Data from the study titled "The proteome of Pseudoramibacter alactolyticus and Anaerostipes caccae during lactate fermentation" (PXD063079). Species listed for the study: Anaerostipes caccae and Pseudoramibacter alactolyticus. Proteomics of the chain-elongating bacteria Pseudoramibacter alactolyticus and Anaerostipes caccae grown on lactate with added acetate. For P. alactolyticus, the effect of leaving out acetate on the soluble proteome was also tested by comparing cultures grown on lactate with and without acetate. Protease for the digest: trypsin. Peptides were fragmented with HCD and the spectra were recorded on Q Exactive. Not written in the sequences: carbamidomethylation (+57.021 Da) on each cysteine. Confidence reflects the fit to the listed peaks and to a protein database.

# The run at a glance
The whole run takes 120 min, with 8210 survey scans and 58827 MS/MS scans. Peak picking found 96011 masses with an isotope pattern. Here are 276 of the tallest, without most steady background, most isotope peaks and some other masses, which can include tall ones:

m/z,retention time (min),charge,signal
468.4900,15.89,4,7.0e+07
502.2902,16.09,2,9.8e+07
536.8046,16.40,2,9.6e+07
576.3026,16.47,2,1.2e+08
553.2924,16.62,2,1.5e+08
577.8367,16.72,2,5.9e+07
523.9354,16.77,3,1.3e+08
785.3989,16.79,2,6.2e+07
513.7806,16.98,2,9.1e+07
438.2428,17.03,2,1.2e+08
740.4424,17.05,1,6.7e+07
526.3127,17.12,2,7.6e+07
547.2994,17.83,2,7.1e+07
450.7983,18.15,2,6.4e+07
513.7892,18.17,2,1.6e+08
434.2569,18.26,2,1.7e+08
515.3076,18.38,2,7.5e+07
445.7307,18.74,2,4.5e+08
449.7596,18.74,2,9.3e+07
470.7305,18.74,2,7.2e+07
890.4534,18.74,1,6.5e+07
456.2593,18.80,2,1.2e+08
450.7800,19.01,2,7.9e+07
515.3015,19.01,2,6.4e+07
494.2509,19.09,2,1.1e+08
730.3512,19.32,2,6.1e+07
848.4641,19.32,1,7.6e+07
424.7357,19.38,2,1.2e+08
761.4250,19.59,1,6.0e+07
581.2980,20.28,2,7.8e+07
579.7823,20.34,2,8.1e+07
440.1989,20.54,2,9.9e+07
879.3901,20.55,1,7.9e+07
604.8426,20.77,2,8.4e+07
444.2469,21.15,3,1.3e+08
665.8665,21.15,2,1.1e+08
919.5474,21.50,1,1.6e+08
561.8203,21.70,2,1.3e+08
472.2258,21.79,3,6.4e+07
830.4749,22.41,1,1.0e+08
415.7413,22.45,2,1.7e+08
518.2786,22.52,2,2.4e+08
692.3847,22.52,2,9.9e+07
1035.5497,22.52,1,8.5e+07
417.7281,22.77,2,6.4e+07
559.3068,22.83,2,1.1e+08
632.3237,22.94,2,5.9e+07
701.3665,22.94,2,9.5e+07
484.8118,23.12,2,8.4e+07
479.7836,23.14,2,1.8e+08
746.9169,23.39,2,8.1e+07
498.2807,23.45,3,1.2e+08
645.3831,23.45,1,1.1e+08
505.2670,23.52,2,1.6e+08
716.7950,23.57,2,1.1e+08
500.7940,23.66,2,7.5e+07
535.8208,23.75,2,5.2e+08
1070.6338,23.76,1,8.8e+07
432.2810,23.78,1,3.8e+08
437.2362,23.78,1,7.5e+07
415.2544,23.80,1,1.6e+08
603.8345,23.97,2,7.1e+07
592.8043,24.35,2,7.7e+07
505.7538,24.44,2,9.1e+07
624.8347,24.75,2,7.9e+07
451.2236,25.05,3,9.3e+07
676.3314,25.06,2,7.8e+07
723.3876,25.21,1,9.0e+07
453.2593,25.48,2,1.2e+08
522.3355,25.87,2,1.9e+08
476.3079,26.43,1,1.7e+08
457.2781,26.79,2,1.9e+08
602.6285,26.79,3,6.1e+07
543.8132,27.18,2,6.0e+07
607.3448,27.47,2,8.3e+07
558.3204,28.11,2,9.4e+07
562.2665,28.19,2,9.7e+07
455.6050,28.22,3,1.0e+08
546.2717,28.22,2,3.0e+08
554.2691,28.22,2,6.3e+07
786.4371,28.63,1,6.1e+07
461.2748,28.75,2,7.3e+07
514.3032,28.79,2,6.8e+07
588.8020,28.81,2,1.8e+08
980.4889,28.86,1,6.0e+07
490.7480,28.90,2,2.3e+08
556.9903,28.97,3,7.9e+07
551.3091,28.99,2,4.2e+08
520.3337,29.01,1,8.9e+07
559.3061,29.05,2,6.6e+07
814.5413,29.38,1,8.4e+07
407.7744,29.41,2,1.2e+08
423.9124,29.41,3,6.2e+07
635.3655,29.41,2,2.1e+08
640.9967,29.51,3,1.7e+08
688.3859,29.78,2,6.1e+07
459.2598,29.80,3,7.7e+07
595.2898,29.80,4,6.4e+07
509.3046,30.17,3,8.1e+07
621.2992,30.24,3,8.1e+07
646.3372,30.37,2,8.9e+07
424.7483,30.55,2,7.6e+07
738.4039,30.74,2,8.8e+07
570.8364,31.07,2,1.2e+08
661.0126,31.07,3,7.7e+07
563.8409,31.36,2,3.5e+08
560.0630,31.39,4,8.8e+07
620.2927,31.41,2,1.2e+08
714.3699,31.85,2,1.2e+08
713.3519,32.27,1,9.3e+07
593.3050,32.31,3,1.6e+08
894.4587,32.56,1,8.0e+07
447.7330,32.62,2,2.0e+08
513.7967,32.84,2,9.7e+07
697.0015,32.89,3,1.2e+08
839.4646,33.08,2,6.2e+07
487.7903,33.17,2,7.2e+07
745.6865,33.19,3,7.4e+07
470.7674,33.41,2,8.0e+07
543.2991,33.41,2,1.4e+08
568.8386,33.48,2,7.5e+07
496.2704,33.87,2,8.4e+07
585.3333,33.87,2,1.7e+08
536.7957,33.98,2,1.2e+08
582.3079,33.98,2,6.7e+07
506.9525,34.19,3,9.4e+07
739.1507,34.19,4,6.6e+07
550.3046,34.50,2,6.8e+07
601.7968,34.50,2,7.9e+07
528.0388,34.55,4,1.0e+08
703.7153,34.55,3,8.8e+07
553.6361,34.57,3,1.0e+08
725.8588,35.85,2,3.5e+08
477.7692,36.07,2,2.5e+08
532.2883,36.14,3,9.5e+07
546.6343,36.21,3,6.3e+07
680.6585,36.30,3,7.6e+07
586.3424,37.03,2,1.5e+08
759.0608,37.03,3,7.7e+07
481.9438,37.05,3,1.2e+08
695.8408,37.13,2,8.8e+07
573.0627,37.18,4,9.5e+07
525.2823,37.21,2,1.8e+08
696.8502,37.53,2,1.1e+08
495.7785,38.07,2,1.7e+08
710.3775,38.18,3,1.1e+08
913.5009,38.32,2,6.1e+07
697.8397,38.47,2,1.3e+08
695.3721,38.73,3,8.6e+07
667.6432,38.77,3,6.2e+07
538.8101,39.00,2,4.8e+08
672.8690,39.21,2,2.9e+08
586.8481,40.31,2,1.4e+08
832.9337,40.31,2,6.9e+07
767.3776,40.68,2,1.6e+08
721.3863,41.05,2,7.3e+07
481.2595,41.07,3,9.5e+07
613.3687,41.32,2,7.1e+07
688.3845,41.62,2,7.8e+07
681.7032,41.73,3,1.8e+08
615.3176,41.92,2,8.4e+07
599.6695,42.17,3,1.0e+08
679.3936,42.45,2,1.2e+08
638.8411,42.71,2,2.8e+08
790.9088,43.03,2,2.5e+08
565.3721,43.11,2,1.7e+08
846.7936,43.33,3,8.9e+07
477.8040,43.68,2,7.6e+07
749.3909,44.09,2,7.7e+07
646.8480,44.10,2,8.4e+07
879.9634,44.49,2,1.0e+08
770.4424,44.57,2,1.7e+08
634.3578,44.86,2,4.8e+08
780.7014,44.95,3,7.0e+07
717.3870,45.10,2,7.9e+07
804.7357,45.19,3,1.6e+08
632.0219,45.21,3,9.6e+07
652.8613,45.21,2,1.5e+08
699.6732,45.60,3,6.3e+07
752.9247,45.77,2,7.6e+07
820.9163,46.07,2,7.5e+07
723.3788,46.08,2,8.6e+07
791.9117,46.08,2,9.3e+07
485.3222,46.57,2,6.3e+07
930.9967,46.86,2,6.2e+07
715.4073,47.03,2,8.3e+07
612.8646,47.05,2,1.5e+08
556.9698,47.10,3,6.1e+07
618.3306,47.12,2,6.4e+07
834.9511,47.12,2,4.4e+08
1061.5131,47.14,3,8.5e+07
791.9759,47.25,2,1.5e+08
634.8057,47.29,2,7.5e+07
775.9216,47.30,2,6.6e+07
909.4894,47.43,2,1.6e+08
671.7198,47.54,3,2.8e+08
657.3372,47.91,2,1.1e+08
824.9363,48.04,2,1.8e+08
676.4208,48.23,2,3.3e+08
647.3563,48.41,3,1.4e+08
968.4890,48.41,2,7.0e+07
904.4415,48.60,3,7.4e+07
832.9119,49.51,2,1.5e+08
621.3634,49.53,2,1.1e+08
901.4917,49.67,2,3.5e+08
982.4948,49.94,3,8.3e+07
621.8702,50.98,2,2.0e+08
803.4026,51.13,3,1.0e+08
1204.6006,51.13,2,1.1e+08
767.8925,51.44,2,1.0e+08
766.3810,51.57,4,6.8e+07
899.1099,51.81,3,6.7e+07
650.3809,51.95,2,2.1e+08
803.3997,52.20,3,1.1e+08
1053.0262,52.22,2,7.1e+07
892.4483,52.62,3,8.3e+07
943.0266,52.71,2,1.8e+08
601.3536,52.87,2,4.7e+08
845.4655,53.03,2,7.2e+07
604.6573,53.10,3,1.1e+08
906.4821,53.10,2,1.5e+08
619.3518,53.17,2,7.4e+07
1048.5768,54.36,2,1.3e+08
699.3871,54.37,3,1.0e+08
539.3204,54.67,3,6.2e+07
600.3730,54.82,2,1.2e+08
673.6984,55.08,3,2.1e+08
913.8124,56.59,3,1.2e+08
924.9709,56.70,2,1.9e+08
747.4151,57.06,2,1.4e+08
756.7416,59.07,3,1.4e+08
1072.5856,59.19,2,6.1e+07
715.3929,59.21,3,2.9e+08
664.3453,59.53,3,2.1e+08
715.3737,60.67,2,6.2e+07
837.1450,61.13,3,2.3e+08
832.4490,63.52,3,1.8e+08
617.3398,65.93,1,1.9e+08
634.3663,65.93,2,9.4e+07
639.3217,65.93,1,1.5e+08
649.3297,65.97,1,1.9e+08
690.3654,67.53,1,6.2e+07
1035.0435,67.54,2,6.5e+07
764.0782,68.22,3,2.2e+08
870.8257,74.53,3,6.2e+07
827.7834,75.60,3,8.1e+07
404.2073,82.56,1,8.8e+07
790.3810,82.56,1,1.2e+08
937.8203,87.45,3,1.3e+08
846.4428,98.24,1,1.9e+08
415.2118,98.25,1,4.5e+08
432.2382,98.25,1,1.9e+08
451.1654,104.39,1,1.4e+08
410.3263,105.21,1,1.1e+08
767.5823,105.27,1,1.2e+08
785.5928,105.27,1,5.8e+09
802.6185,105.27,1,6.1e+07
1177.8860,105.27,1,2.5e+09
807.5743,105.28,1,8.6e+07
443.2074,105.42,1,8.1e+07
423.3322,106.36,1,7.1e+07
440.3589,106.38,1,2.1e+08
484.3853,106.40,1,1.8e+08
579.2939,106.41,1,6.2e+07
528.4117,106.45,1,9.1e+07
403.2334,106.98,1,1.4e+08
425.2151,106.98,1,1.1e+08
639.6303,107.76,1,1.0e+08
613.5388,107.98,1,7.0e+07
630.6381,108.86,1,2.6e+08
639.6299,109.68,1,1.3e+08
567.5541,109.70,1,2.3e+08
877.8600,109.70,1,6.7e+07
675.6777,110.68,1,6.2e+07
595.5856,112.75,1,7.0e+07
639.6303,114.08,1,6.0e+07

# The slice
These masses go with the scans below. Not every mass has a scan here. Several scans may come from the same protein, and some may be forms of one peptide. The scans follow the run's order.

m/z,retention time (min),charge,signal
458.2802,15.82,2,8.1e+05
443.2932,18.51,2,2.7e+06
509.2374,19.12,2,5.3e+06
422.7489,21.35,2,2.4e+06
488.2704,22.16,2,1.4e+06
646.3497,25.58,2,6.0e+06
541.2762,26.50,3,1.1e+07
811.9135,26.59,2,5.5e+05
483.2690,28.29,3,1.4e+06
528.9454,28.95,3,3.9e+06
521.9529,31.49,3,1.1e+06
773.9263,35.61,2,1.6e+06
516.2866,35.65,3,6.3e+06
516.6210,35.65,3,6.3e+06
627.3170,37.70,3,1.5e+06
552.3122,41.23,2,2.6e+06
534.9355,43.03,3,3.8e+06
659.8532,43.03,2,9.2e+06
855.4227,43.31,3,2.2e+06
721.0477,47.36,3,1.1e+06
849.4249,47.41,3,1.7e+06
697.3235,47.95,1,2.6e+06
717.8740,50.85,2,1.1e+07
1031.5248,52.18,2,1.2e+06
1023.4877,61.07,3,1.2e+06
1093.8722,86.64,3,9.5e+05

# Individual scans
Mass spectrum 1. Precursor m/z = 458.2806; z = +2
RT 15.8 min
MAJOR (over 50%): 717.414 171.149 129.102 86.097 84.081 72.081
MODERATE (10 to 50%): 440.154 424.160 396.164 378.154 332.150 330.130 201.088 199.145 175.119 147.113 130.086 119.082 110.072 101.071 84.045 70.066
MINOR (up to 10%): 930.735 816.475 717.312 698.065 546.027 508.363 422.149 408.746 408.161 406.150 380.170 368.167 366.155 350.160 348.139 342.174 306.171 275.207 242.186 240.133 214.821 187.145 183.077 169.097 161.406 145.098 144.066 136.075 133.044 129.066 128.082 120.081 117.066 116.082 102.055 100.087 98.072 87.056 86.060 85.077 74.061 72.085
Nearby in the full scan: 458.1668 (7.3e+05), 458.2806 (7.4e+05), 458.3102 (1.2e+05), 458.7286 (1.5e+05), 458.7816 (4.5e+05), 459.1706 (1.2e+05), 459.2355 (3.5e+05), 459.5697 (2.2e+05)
Suggested sequence: VVAEELKK
Reliability: possible
From: Homoserine kinase (ANACAC_03243, B0MH06, Anaerostipes caccae), if the peptide is right
Peak labels:
72.081 → Imm-V
171.149 → a2
129.102 → y1-H2O
84.081 → Imm-K-NH3
86.097 → Imm-L/I
717.414 → y6
199.145 → b2
147.113 → y1
330.130 → internal AEE
130.086 → y1-NH3
84.045 → Imm-E-H2O
816.475 → y7
102.055 → Imm-E
242.186 → a3
275.207 → y2
408.746 → y7++

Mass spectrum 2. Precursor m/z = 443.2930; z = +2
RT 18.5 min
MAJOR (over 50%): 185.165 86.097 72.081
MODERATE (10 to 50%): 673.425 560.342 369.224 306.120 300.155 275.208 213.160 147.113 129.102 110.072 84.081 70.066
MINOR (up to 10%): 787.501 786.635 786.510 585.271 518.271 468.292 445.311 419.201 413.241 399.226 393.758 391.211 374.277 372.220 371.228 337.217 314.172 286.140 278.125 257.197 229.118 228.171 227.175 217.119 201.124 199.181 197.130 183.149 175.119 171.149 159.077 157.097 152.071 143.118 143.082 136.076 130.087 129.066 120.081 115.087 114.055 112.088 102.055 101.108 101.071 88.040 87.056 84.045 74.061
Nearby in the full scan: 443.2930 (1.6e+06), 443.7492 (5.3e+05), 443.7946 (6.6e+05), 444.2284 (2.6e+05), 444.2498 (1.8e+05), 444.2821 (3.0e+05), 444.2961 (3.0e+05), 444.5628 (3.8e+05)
Suggested sequence: VLIDAVKK
Reliability: confident
From: Homoserine kinase (ANACAC_03243, B0MH06, Anaerostipes caccae)
Peak labels:
72.081 → Imm-V
86.097 → Imm-L/I
185.165 → a2
129.102 → y1-H2O
673.425 → y6
213.160 → b2
84.081 → Imm-K-NH3
560.342 → y5
275.208 → y2
147.113 → y1
300.155 → internal IDA
786.510 → y7
130.087 → y1-NH3
199.181 → internal LI-CO
445.311 → y4
399.226 → internal IDAV
393.758 → y7++
228.171 → internal VK
374.277 → y3
229.118 → internal ID
257.197 → y2-H2O
337.217 → y6++
201.124 → internal ID-CO
413.241 → internal LIDA
286.140 → internal DAV
101.108 → Imm-K
227.175 → internal LI
88.040 → Imm-D

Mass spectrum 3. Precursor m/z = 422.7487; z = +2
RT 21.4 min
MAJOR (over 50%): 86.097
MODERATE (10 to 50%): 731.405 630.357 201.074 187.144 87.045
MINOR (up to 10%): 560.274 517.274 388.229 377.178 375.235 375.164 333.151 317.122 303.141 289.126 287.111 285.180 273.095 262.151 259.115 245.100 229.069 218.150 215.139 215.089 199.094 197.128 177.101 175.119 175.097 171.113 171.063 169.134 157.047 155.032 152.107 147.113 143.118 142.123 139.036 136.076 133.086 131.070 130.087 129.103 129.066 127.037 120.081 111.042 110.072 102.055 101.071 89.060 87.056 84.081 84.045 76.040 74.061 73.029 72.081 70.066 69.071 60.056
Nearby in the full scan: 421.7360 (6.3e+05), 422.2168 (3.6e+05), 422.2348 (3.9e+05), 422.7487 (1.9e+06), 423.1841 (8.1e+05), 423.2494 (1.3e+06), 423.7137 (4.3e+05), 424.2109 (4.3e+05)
Suggested sequence: ITLENVR
Reliability: confident
From: Quinolinate synthase (nadA, B0MAU6, Anaerostipes caccae)
Peak labels:
86.097 → Imm-L/I
630.357 → y5
187.144 → a2
731.405 → y6
517.274 → y4
215.139 → b2
72.081 → Imm-V
175.119 → y1
388.229 → y3
102.055 → Imm-E
84.045 → Imm-E-H2O
74.061 → Imm-T
197.128 → b2-H2O
87.056 → Imm-N

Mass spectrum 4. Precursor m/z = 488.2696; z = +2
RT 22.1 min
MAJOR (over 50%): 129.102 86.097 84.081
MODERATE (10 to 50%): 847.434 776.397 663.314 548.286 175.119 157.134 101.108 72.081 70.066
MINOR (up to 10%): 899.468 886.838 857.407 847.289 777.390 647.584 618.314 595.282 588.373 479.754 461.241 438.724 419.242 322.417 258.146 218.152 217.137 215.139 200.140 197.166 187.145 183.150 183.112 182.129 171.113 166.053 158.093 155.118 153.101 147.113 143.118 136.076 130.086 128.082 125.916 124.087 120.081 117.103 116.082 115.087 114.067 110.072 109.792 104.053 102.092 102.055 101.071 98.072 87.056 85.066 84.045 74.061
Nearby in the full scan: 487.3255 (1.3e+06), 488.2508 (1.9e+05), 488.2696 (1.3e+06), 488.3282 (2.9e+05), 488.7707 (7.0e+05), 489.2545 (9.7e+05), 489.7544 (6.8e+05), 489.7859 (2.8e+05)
Suggested sequence: KALDEMLR
Reliability: confident
From: Quinolinate synthase (nadA, B0MAU6, Anaerostipes caccae)
Peak labels:
84.081 → Imm-K-NH3
86.097 → Imm-L/I
847.434 → y7
776.397 → y6
663.314 → y5
175.119 → y1
548.286 → y4
101.108 → a1
183.112 → b2-NH3
479.754 → prec-NH3++
419.242 → y3
102.055 → Imm-E
158.093 → y1-NH3
84.045 → Imm-E-H2O
200.140 → b2
182.129 → b2-H2O
104.053 → Imm-M

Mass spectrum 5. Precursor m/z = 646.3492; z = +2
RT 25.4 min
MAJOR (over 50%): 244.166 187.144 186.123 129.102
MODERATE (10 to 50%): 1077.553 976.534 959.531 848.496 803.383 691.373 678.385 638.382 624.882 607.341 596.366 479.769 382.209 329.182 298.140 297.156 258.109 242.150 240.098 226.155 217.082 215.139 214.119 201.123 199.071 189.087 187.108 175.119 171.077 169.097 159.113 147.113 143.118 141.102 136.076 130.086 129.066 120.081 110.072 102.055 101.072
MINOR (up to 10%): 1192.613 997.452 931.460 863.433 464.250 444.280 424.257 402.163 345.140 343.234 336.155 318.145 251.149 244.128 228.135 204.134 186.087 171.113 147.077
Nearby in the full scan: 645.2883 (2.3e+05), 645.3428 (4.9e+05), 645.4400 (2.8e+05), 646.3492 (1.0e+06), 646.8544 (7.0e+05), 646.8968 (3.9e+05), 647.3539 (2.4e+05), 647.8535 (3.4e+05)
Suggested sequence: VSEQGIAYTVPK
Reliability: confident
From: Homoserine kinase (ANACAC_03243, B0MH06, Anaerostipes caccae)
Peak labels:
244.166 → y2
129.102 → y1-H2O
678.385 → y6
147.113 → y1
848.496 → y8
102.055 → Imm-E
169.097 → b2-H2O
101.072 → Imm-Q
187.108 → b2
159.113 → a2
298.140 → b3-H2O
607.341 → y5
130.086 → y1-NH3
136.076 → Imm-Y
976.534 → y9
226.155 → y2-H2O
242.150 → internal GIA
479.769 → y9-H2O++
959.531 → y9-NH3
444.280 → y4
318.145 → internal AYT-H2O
345.140 → internal SEQ
336.155 → internal AYT
402.163 → internal SEQG
343.234 → y3
1192.613 → y11
931.460 → b9-H2O

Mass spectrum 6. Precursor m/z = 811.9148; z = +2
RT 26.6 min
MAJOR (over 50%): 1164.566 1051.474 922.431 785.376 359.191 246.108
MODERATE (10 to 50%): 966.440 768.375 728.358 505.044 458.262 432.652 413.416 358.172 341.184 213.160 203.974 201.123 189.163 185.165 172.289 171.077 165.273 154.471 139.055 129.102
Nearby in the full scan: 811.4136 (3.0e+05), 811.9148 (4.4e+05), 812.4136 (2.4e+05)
Suggested sequence: STGLVLEHGHDLMGR selected as M+1
Reliability: confident
From: Homoserine kinase (ANACAC_03243, B0MH06, Anaerostipes caccae)
Peak labels:
1051.474 → y9
922.431 → y8
785.376 → y7
1164.566 → y10
359.191 → b4
246.108 → b3
458.262 → b5
728.358 → y6
341.184 → b4-H2O
185.165 → internal LV-CO
171.077 → b2-H2O
213.160 → internal LV

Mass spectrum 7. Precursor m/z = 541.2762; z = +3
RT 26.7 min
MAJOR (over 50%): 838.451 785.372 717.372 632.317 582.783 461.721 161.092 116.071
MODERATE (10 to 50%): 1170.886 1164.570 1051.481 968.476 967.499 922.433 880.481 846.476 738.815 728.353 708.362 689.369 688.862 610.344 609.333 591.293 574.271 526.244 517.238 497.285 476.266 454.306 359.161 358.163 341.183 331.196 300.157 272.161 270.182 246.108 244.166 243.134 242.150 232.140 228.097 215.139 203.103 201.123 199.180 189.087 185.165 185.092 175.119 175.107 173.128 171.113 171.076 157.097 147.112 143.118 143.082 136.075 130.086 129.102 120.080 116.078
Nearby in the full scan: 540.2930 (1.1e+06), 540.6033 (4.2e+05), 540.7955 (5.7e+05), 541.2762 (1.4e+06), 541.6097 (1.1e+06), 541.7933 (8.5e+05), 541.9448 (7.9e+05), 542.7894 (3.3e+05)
Suggested sequence: STGLVLEHGHDLMGR
Reliability: confident
From: Homoserine kinase (ANACAC_03243, B0MH06, Anaerostipes caccae)
Peak labels:
632.317 → y11++
717.372 → y13++
785.372 → y7
582.783 → y10++
461.721 → y8++
161.092 → a2
922.433 → y8
189.087 → b2
228.097 → b3-H2O
476.266 → y4
728.353 → y6
143.118 → internal GL-CO
1051.481 → y9
517.238 → y9-H2O++
215.139 → internal LE-CO
171.076 → b2-H2O
526.244 → y9++
591.293 → y5
171.113 → internal GL
689.369 → y12++ isotope
243.134 → internal LE
270.182 → internal GLV
175.119 → y1
1164.570 → y10
246.108 → b3
688.862 → y12++
708.362 → y13-H2O++
232.140 → y2
574.271 → y5-NH3
272.161 → internal TGL
341.183 → b4-H2O

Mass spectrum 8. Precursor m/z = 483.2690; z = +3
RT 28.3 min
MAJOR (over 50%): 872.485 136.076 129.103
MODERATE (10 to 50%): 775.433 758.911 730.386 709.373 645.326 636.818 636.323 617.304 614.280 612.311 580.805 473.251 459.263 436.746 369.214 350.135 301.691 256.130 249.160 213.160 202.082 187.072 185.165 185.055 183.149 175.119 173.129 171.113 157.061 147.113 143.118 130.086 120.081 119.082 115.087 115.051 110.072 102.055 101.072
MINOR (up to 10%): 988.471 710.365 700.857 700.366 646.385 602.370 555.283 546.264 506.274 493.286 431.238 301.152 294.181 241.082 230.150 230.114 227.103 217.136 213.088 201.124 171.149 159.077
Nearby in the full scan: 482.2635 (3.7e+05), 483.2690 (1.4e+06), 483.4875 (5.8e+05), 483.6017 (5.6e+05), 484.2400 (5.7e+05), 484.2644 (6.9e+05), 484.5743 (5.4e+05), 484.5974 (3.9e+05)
Suggested sequence: IGEYLPEETKLR
Reliability: probable
From: Homoserine kinase (ANACAC_03243, B0MH06, Anaerostipes caccae)
Peak labels:
872.485 → y7
136.076 → Imm-Y
436.746 → y7++
350.135 → internal GEY
102.055 → Imm-E
143.118 → a2
175.119 → y1
171.113 → b2
775.433 → y6
493.286 → y8++
646.385 → y5

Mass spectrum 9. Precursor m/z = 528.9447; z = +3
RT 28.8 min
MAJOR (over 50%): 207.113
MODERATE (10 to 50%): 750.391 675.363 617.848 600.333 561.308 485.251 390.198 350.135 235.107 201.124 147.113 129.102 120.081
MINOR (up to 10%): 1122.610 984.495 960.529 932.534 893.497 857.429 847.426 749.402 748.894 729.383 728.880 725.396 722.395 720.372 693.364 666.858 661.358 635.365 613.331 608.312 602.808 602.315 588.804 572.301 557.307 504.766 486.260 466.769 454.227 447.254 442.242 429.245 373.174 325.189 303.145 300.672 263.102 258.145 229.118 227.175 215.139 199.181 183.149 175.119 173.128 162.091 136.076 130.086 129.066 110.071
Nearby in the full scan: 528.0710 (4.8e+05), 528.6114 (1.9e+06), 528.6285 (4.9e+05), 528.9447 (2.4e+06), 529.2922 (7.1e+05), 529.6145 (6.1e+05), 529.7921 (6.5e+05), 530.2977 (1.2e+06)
Suggested sequence: SFDILDRHPINEK selected as M+1
Reliability: confident
From: Homoserine kinase (ANACAC_03243, B0MH06, Anaerostipes caccae)
Peak labels:
207.113 → a2
675.363 → y11++
120.081 → Imm-F
561.308 → y9++
600.333 → y5
129.102 → y1-H2O
390.198 → y3
201.124 → internal DI-CO
350.135 → b3
147.113 → y1
235.107 → b2
617.848 → y10++
749.402 → y12++ isotope
199.181 → internal IL-CO
130.086 → y1-NH3
447.254 → y7++
258.145 → y2-H2O
373.174 → y3-NH3
325.189 → internal PIN
300.672 → y5++
227.175 → internal IL
110.071 → Imm-H
229.118 → internal DI
263.102 → internal FD
504.766 → y8++
847.426 → b7
893.497 → y7
984.495 → b8
720.372 → y6-NH3
454.227 → internal PINE
486.260 → y4-NH3
748.894 → y12++

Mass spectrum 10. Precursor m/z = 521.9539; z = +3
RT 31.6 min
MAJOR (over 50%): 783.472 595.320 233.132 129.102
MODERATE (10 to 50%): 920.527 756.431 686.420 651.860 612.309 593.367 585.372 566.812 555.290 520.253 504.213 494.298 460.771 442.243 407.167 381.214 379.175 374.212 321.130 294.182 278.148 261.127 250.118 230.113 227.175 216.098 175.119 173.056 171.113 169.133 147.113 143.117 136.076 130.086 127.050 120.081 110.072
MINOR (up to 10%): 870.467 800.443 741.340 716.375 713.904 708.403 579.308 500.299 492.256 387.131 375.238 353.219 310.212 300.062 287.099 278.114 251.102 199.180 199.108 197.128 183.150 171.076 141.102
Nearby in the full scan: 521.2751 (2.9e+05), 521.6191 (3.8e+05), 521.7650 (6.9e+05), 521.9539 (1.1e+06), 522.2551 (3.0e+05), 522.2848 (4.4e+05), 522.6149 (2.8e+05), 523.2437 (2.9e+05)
Suggested sequence: M(ox)LIGPDHPTPISIR selected as M+1
Reliability: confident
From: Homoserine kinase (ANACAC_03243, B0MH06, Anaerostipes caccae)
Peak labels:
783.472 → y7
233.132 → a2
595.320 → y11++
585.372 → y5
110.072 → Imm-H
651.860 → y12++
686.420 → y6
175.119 → y1
261.127 → b2
374.212 → b3
407.167 → internal GPDH
566.812 → y10++
920.527 → y8
460.771 → y8++
310.212 → b3-CH4SO
708.403 → y13++
716.375 → b7-CH4SO
197.128 → b2-CH4SO
375.238 → y3

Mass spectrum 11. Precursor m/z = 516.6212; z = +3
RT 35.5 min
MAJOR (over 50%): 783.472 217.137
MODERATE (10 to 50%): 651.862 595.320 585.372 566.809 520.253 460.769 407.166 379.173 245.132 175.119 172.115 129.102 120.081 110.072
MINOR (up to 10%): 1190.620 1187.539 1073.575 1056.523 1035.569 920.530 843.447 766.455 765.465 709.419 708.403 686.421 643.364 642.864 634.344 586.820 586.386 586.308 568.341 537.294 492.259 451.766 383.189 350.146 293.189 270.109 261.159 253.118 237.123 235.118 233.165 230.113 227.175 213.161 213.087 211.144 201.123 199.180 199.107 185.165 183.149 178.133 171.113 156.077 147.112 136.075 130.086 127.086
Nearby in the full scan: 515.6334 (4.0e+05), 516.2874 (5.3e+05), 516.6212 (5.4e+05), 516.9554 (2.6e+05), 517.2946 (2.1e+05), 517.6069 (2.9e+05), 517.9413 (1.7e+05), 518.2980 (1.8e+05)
Suggested sequence: MLIGPDHPTPISIR selected as M+1
Reliability: confident
From: Homoserine kinase (ANACAC_03243, B0MH06, Anaerostipes caccae)
Peak labels:
783.472 → y7
217.137 → a2
595.320 → y11++
651.862 → y12++
245.132 → b2
585.372 → y5
110.072 → Imm-H
407.166 → internal GPDH
460.769 → y8++
566.809 → y10++
175.119 → y1
708.403 → y13++
199.180 → internal LI-CO
686.421 → y6
920.530 → y8
350.146 → internal PDH
451.766 → y8-H2O++
201.123 → internal IS
765.465 → y7-H2O
183.149 → internal PI-CO
270.109 → internal GPD
235.118 → internal HP
211.144 → internal PI
586.308 → y11-H2O++
293.189 → y5++
213.087 → internal PD
171.113 → internal IG
227.175 → internal LI
199.107 → internal PT
568.341 → y5-NH3

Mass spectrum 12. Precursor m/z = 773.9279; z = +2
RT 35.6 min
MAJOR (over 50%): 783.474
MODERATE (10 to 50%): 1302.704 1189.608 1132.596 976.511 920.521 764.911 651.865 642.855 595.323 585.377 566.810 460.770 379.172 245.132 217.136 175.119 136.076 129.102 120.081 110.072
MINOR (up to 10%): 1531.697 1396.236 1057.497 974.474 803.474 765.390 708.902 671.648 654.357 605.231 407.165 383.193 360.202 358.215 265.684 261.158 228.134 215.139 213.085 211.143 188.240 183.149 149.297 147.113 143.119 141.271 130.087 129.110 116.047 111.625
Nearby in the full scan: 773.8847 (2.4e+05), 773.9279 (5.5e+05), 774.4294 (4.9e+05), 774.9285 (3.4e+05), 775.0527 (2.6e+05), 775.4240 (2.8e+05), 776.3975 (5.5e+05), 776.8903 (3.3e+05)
Suggested sequence: MLIGPDHPTPISIR
Reliability: confident
From: Homoserine kinase (ANACAC_03243, B0MH06, Anaerostipes caccae)
Peak labels:
783.474 → y7
595.323 → y11++
651.865 → y12++
217.136 → a2
920.521 → y8
245.132 → b2
175.119 → y1
110.072 → Imm-H
1132.596 → y10
764.911 → prec-H2O++
566.810 → y10++
460.770 → y8++
642.855 → y12-H2O++
1302.704 → y12
585.377 → y5
407.165 → internal GPDH
358.215 → b3
183.149 → internal PI-CO
211.143 → internal PI
383.193 → internal IGPD
213.085 → internal PD

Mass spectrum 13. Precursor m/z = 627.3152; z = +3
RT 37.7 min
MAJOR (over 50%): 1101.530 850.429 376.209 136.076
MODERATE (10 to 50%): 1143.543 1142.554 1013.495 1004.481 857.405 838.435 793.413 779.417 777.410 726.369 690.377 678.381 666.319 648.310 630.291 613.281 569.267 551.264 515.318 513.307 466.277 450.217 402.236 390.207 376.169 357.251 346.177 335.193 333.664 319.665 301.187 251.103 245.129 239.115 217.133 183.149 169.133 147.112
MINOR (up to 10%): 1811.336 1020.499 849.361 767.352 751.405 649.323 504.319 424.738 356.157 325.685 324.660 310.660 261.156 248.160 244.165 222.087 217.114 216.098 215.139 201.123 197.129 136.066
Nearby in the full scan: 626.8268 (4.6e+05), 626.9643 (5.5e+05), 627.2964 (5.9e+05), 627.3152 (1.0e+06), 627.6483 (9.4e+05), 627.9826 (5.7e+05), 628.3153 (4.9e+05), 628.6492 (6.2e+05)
Suggested sequence: THSKDPIPFMIYDSTK
Reliability: confident
From: Homoserine kinase (ANACAC_03243, B0MH06, Anaerostipes caccae)
Peak labels:
136.076 → Imm-Y
1101.530 → y9
857.405 → y7
245.129 → internal PF
551.264 → y9++
1004.481 → y8
217.133 → internal PF-CO
726.369 → y6
613.281 → y5
239.115 → b2
569.267 → b5
333.664 → b6++
666.319 → b6
648.310 → b6-H2O
147.112 → y1
450.217 → y4
376.169 → internal PFM
335.193 → y3
390.207 → b7++
324.660 → b6-H2O++
248.160 → y2
Probable second peptide in the scan: YSISNTAEYGDYITGPK/3 at m/z 626.96, with y2 244.165, b2 251.103, y3 301.187, y4 402.236, y5 515.318, y6 678.381, y7 793.413, y8 850.429, y9 1013.495

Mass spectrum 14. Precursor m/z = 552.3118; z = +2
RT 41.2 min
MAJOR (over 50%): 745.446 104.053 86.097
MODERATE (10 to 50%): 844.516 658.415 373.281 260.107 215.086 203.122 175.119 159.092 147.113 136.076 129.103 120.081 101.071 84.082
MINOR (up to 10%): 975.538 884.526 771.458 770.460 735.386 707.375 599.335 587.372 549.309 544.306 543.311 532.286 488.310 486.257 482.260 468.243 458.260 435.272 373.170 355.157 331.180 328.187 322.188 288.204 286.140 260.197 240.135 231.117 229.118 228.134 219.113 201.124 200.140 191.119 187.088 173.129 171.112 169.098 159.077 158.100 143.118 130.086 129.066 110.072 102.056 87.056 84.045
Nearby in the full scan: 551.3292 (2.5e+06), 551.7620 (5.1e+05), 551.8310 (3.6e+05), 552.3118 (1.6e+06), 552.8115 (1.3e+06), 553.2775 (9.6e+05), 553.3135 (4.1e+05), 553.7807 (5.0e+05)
Suggested sequence: GAMVSAVDLLK
Reliability: confident
From: Homoserine kinase (ANACAC_03243, B0MH06, Anaerostipes caccae)
Peak labels:
104.053 → Imm-M
745.446 → y7
86.097 → Imm-L/I
260.107 → b3
203.122 → internal MV-CO
844.516 → y8
84.082 → Imm-K-NH3
129.103 → y1-H2O
101.071 → a2
147.113 → y1
658.415 → y6
373.281 → y3
373.170 → internal SAVD
587.372 → y5
129.066 → b2
260.197 → y2
201.124 → internal DL-CO
143.118 → internal AV-CO
328.187 → internal VDL
231.117 → internal MV
171.112 → internal AV
488.310 → y4
286.140 → internal AVD
229.118 → internal DL
159.077 → internal SA
130.086 → y1-NH3
543.311 → prec-H2O++

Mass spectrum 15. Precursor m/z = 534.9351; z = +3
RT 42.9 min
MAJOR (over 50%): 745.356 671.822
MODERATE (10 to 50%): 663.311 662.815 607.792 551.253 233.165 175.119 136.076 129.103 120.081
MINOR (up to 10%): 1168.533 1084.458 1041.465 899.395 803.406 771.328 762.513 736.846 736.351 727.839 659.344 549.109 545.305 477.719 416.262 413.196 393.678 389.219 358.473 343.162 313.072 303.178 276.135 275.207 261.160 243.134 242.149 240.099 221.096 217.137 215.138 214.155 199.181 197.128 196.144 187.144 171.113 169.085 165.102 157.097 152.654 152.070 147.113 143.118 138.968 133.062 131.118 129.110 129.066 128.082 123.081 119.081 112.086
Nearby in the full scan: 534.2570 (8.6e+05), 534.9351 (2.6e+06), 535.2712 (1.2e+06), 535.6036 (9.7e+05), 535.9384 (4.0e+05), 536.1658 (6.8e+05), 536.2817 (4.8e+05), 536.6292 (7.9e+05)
Suggested sequence: unidentified

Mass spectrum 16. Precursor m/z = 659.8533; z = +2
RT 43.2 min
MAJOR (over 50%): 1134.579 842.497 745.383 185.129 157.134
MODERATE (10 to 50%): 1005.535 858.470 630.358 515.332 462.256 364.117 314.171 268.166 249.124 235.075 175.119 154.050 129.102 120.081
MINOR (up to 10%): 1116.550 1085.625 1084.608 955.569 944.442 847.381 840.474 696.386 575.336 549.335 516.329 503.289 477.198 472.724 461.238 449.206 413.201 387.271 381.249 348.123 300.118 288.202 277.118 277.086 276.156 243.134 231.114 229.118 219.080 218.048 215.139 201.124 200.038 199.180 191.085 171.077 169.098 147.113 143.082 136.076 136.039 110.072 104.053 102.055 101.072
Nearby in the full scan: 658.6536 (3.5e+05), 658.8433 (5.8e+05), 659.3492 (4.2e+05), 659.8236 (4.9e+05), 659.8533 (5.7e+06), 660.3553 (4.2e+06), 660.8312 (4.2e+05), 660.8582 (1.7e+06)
Suggested sequence: AIEFLDDQVIR
Reliability: confident
From: Homoserine kinase (ANACAC_03243, B0MH06, Anaerostipes caccae)
Peak labels:
157.134 → a2
185.129 → b2
1134.579 → y9
745.383 → y6
1005.535 → y8
858.470 → y7
630.358 → y5
314.171 → b3
515.332 → y4
249.124 → internal EF-CO
175.119 → y1
120.081 → Imm-F
288.202 → y2
102.055 → Imm-E
243.134 → internal IE
461.238 → b4
215.139 → internal IE-CO
277.118 → internal EF
387.271 → y3
101.072 → Imm-Q
503.289 → internal IEFL
201.124 → internal LD-CO
229.118 → internal LD
Probable second peptide in the scan: SM(ox)EIPAVLSVEK/2 at m/z 659.85, with y1 147.113, b2 235.075, y2 276.156, b3 364.117, y4 462.256, b4 477.198, y8 842.497

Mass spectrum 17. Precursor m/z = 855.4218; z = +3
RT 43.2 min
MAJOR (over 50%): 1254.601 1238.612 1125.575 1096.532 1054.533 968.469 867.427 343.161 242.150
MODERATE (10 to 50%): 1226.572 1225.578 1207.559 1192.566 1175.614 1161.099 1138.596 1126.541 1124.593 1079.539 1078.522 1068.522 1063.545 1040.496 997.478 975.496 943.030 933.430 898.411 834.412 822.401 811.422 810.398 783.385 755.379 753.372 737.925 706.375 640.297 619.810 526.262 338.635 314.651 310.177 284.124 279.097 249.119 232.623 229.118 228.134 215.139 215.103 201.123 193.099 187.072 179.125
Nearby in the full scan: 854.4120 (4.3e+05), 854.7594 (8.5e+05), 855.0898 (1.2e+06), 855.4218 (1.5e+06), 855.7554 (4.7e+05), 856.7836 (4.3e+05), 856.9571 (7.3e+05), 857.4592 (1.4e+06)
Suggested sequence: GIAVGTHM(ox)LNLDVEGATGGLDTNYK selected as M+2
Reliability: likely
Close rivals: GIAVGTHM(ox)LN(deam)LDVEGATGGLDTNYK selected as M+1 [unlikely]; GIAVGTH(ox)MLNLDVEGATGGLDTNYK selected as M+2 [unlikely]
From: Homoserine kinase (ANACAC_03243, B0MH06, Anaerostipes caccae)
Peak labels for the first candidate:
867.427 → y8
1096.532 → y11
968.469 → y9
1238.612 → b12
343.161 → internal NLD
242.150 → b3
1226.572 → y12 isotope
810.398 → y7
640.297 → y5
1225.578 → y12
783.385 → b8
619.810 → b12++
1078.522 → y11-H2O
1207.559 → y12-H2O
753.372 → y6
228.134 → internal AVG
310.177 → y2

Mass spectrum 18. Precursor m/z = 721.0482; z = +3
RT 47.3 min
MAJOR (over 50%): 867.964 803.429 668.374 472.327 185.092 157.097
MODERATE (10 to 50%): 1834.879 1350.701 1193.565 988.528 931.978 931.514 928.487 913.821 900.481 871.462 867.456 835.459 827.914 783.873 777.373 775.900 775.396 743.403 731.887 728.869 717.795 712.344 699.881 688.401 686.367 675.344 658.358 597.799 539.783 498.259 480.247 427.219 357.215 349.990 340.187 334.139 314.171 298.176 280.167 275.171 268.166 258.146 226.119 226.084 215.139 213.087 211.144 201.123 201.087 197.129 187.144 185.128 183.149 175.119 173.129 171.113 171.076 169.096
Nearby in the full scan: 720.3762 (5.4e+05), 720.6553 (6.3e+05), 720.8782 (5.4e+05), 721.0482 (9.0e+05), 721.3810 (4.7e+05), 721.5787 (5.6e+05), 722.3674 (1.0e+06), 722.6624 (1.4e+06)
Suggested sequence: SPLEALSIGVDM(ox)KDTDIALR selected as M+1
Reliability: confident
From: Homoserine kinase (ANACAC_03243, B0MH06, Anaerostipes caccae)
Peak labels:
803.429 → y7
867.964 → y16++ isotope
472.327 → y4
185.092 → b2
157.097 → a2
298.176 → b3
931.978 → y17++
775.900 → y14++ isotope
688.401 → y6
175.119 → y1
743.403 → y14-CH4SO++
775.396 → y14++
1193.565 → y10
427.219 → b4
675.344 → y12++
867.456 → y16++
988.528 → y18++
835.459 → y16-CH4SO++
731.887 → y13++
699.881 → y13-CH4SO++
931.514 → y8
340.187 → internal PLE
314.171 → internal LEA
498.259 → b5
539.783 → y9++
480.247 → b5-H2O
280.167 → b3-H2O
258.146 → internal SIG
357.215 → internal SIGV

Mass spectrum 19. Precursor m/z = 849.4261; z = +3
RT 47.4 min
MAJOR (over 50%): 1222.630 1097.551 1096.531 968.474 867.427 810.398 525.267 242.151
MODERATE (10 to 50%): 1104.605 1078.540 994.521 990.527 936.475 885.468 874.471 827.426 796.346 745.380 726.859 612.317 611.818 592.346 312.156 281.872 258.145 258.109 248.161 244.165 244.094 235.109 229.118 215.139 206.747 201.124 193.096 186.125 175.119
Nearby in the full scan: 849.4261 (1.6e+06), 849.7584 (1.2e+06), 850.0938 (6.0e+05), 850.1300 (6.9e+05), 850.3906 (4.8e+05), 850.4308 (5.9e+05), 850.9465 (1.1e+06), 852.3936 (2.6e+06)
Suggested sequence: GIAVGTHMLNLDVEGATGGLDTNYK
Reliability: probable
From: Homoserine kinase (ANACAC_03243, B0MH06, Anaerostipes caccae)
Peak labels:
867.427 → y8
1222.630 → b12
968.474 → y9
810.398 → y7
1096.531 → y11
525.267 → y4
242.151 → b3
994.521 → b10
612.317 → b12++ isotope
611.818 → b12++
229.118 → internal LD
201.124 → internal LD-CO
745.380 → b15-H2O++
258.109 → internal EGA
258.145 → internal VGT

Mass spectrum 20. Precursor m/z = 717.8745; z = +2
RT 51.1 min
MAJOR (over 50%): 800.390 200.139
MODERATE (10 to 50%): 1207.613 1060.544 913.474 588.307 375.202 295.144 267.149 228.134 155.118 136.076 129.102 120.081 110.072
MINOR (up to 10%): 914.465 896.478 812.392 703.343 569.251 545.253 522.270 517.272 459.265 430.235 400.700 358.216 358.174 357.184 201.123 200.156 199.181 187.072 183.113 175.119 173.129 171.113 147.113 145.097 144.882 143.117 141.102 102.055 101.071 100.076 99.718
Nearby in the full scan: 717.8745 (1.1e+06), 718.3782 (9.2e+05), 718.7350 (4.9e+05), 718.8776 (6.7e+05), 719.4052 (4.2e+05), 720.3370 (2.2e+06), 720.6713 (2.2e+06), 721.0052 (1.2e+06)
Suggested sequence: NIFFIPDENLGR
Reliability: confident
From: Quinolinate synthase (nadA, B0MAU6, Anaerostipes caccae)
Peak labels:
800.390 → y7
200.139 → a2
228.134 → b2
1207.613 → y10
375.202 → b3
120.081 → Imm-F
1060.544 → y9
913.474 → y8
588.307 → y5
295.144 → internal FF
267.149 → internal FF-CO
175.119 → y1
143.117 → internal LG-CO
522.270 → b4
171.113 → internal LG
102.055 → Imm-E
703.343 → y6
400.700 → y7++
459.265 → y4
358.174 → b3-NH3

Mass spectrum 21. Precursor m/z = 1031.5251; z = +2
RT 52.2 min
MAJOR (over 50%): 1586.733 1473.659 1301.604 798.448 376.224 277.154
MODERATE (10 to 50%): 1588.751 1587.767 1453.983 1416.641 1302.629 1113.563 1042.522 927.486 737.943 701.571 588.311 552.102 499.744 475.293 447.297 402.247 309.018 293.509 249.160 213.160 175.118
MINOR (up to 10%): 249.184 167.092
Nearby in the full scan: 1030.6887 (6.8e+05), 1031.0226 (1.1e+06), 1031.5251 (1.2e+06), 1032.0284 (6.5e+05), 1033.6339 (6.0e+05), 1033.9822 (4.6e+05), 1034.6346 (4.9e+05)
Suggested sequence: YIVVLGDGMADEPIGELGGR selected as M+1
Reliability: confident
From: Homoserine kinase (ANACAC_03243, B0MH06, Anaerostipes caccae)
Peak labels:
1473.659 → y15
376.224 → b3
277.154 → b2
798.448 → y8
1301.604 → y13
1586.733 → y16
927.486 → y9
249.160 → a2
1113.563 → y11
475.293 → b4
447.297 → a4
588.311 → y6
1416.641 → y14
1042.522 → y10
402.247 → y4
213.160 → internal IV
175.118 → y1

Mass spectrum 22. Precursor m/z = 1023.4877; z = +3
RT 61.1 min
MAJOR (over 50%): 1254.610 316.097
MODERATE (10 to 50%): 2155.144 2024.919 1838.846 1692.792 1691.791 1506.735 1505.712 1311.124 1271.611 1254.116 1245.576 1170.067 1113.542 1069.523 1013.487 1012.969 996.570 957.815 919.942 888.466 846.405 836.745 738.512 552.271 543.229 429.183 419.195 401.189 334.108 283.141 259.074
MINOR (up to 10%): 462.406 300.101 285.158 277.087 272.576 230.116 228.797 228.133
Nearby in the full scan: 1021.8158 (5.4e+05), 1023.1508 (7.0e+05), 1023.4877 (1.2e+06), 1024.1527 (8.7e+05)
Suggested sequence: EM(ox)GLNPANSIWFWGAGTRPALDDFEEK selected as M+1
Reliability: probable
From: Homoserine kinase (ANACAC_03243, B0MH06, Anaerostipes caccae)
Peak labels:
1254.610 → y22++ isotope
316.097 → b3-H2O
1254.116 → y22++
1505.712 → y14
1245.576 → y22-NH3++
919.942 → y16++
1170.067 → y20++
1692.792 → y15 isotope
2024.919 → y17
1012.969 → y17++
1838.846 → y16
429.183 → b4-H2O
1691.791 → y15
543.229 → b5-H2O
259.074 → b2-H2O
1311.124 → y23++
334.108 → b3
552.271 → y4
846.405 → y15++
283.141 → internal NPA
1069.523 → y18++
277.087 → b2
228.133 → internal LN
285.158 → internal GLN

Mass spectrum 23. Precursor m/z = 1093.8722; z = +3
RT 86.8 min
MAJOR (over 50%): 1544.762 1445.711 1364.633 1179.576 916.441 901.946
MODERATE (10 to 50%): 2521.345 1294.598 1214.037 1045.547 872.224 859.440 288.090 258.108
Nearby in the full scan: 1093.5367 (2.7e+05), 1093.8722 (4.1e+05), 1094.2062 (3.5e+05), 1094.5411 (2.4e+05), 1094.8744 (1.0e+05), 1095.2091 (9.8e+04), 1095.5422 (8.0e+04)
Suggested sequence: NAVLLAHYYVDDAVQEIADYVGDSYYLAK selected as M+1
Reliability: possible
From: Quinolinate synthase (nadA, B0MAU6, Anaerostipes caccae), if the peptide is right
Peak labels:
916.441 → y8
1544.762 → b14
1445.711 → b13
1364.633 → y12
1045.547 → b9
258.108 → internal QE

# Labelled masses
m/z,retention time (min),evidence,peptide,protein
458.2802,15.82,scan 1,VVAEELKK (only a guess),"Homoserine kinase (B0MH06), if the peptide is right"
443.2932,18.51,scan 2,VLIDAVKK,Homoserine kinase (B0MH06)
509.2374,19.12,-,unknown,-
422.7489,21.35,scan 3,ITLENVR,nadA
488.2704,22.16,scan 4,KALDEMLR,nadA
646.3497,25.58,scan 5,VSEQGIAYTVPK,Homoserine kinase (B0MH06)
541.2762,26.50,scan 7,STGLVLEHGHDLMGR,Homoserine kinase (B0MH06)
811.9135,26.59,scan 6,STGLVLEHGHDLMGR selected as M+1,Homoserine kinase (B0MH06)
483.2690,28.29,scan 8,IGEYLPEETKLR,Homoserine kinase (B0MH06)
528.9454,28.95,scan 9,SFDILDRHPINEK selected as M+1,Homoserine kinase (B0MH06)
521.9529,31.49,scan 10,M(ox)LIGPDHPTPISIR selected as M+1,Homoserine kinase (B0MH06)
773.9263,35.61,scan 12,MLIGPDHPTPISIR,Homoserine kinase (B0MH06)
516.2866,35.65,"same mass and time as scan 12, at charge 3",MLIGPDHPTPISIR,Homoserine kinase (B0MH06)
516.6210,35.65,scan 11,MLIGPDHPTPISIR selected as M+1,Homoserine kinase (B0MH06)
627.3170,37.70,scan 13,THSKDPIPFMIYDSTK,Homoserine kinase (B0MH06)
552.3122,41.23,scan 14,GAMVSAVDLLK,Homoserine kinase (B0MH06)
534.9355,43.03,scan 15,unknown,-
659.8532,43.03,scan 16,AIEFLDDQVIR,Homoserine kinase (B0MH06)
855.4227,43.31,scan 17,GIAVGTHM(ox)LNLDVEGATGGLDTNYK selected as M+2 (modification uncertain),Homoserine kinase (B0MH06)
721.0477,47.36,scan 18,SPLEALSIGVDM(ox)KDTDIALR selected as M+1,Homoserine kinase (B0MH06)
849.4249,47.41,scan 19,GIAVGTHMLNLDVEGATGGLDTNYK,Homoserine kinase (B0MH06)
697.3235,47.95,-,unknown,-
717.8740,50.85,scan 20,NIFFIPDENLGR,nadA
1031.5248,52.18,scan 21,YIVVLGDGMADEPIGELGGR selected as M+1,Homoserine kinase (B0MH06)
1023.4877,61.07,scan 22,EM(ox)GLNPANSIWFWGAGTRPALDDFEEK selected as M+1,Homoserine kinase (B0MH06)
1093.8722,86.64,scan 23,NAVLLAHYYVDDAVQEIADYVGDSYYLAK selected as M+1 (uncertain),"nadA, if the peptide is right"

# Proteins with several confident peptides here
- Scans 2, 5, 6, 7, 8, 9, 10, 11, 12, 13, 14, 16, 17, 18, 19, 21 and 22: 13 peptides of Homoserine kinase (ANACAC_03243, B0MH06, Anaerostipes caccae). These scans cover residues 3-22, 39-50, 76-95, 127-134, 174-185, 191-203, 206-232, 237-272, 312-322, 337-366 and 381-395 of its 399 residues. Scan 1 may belong here too.
- Scans 3, 4 and 20: 3 peptides of Quinolinate synthase (nadA, B0MAU6, Anaerostipes caccae). These scans cover residues 141-152, 264-270 and 292-299 of its 302 residues. Scan 23 may belong here too.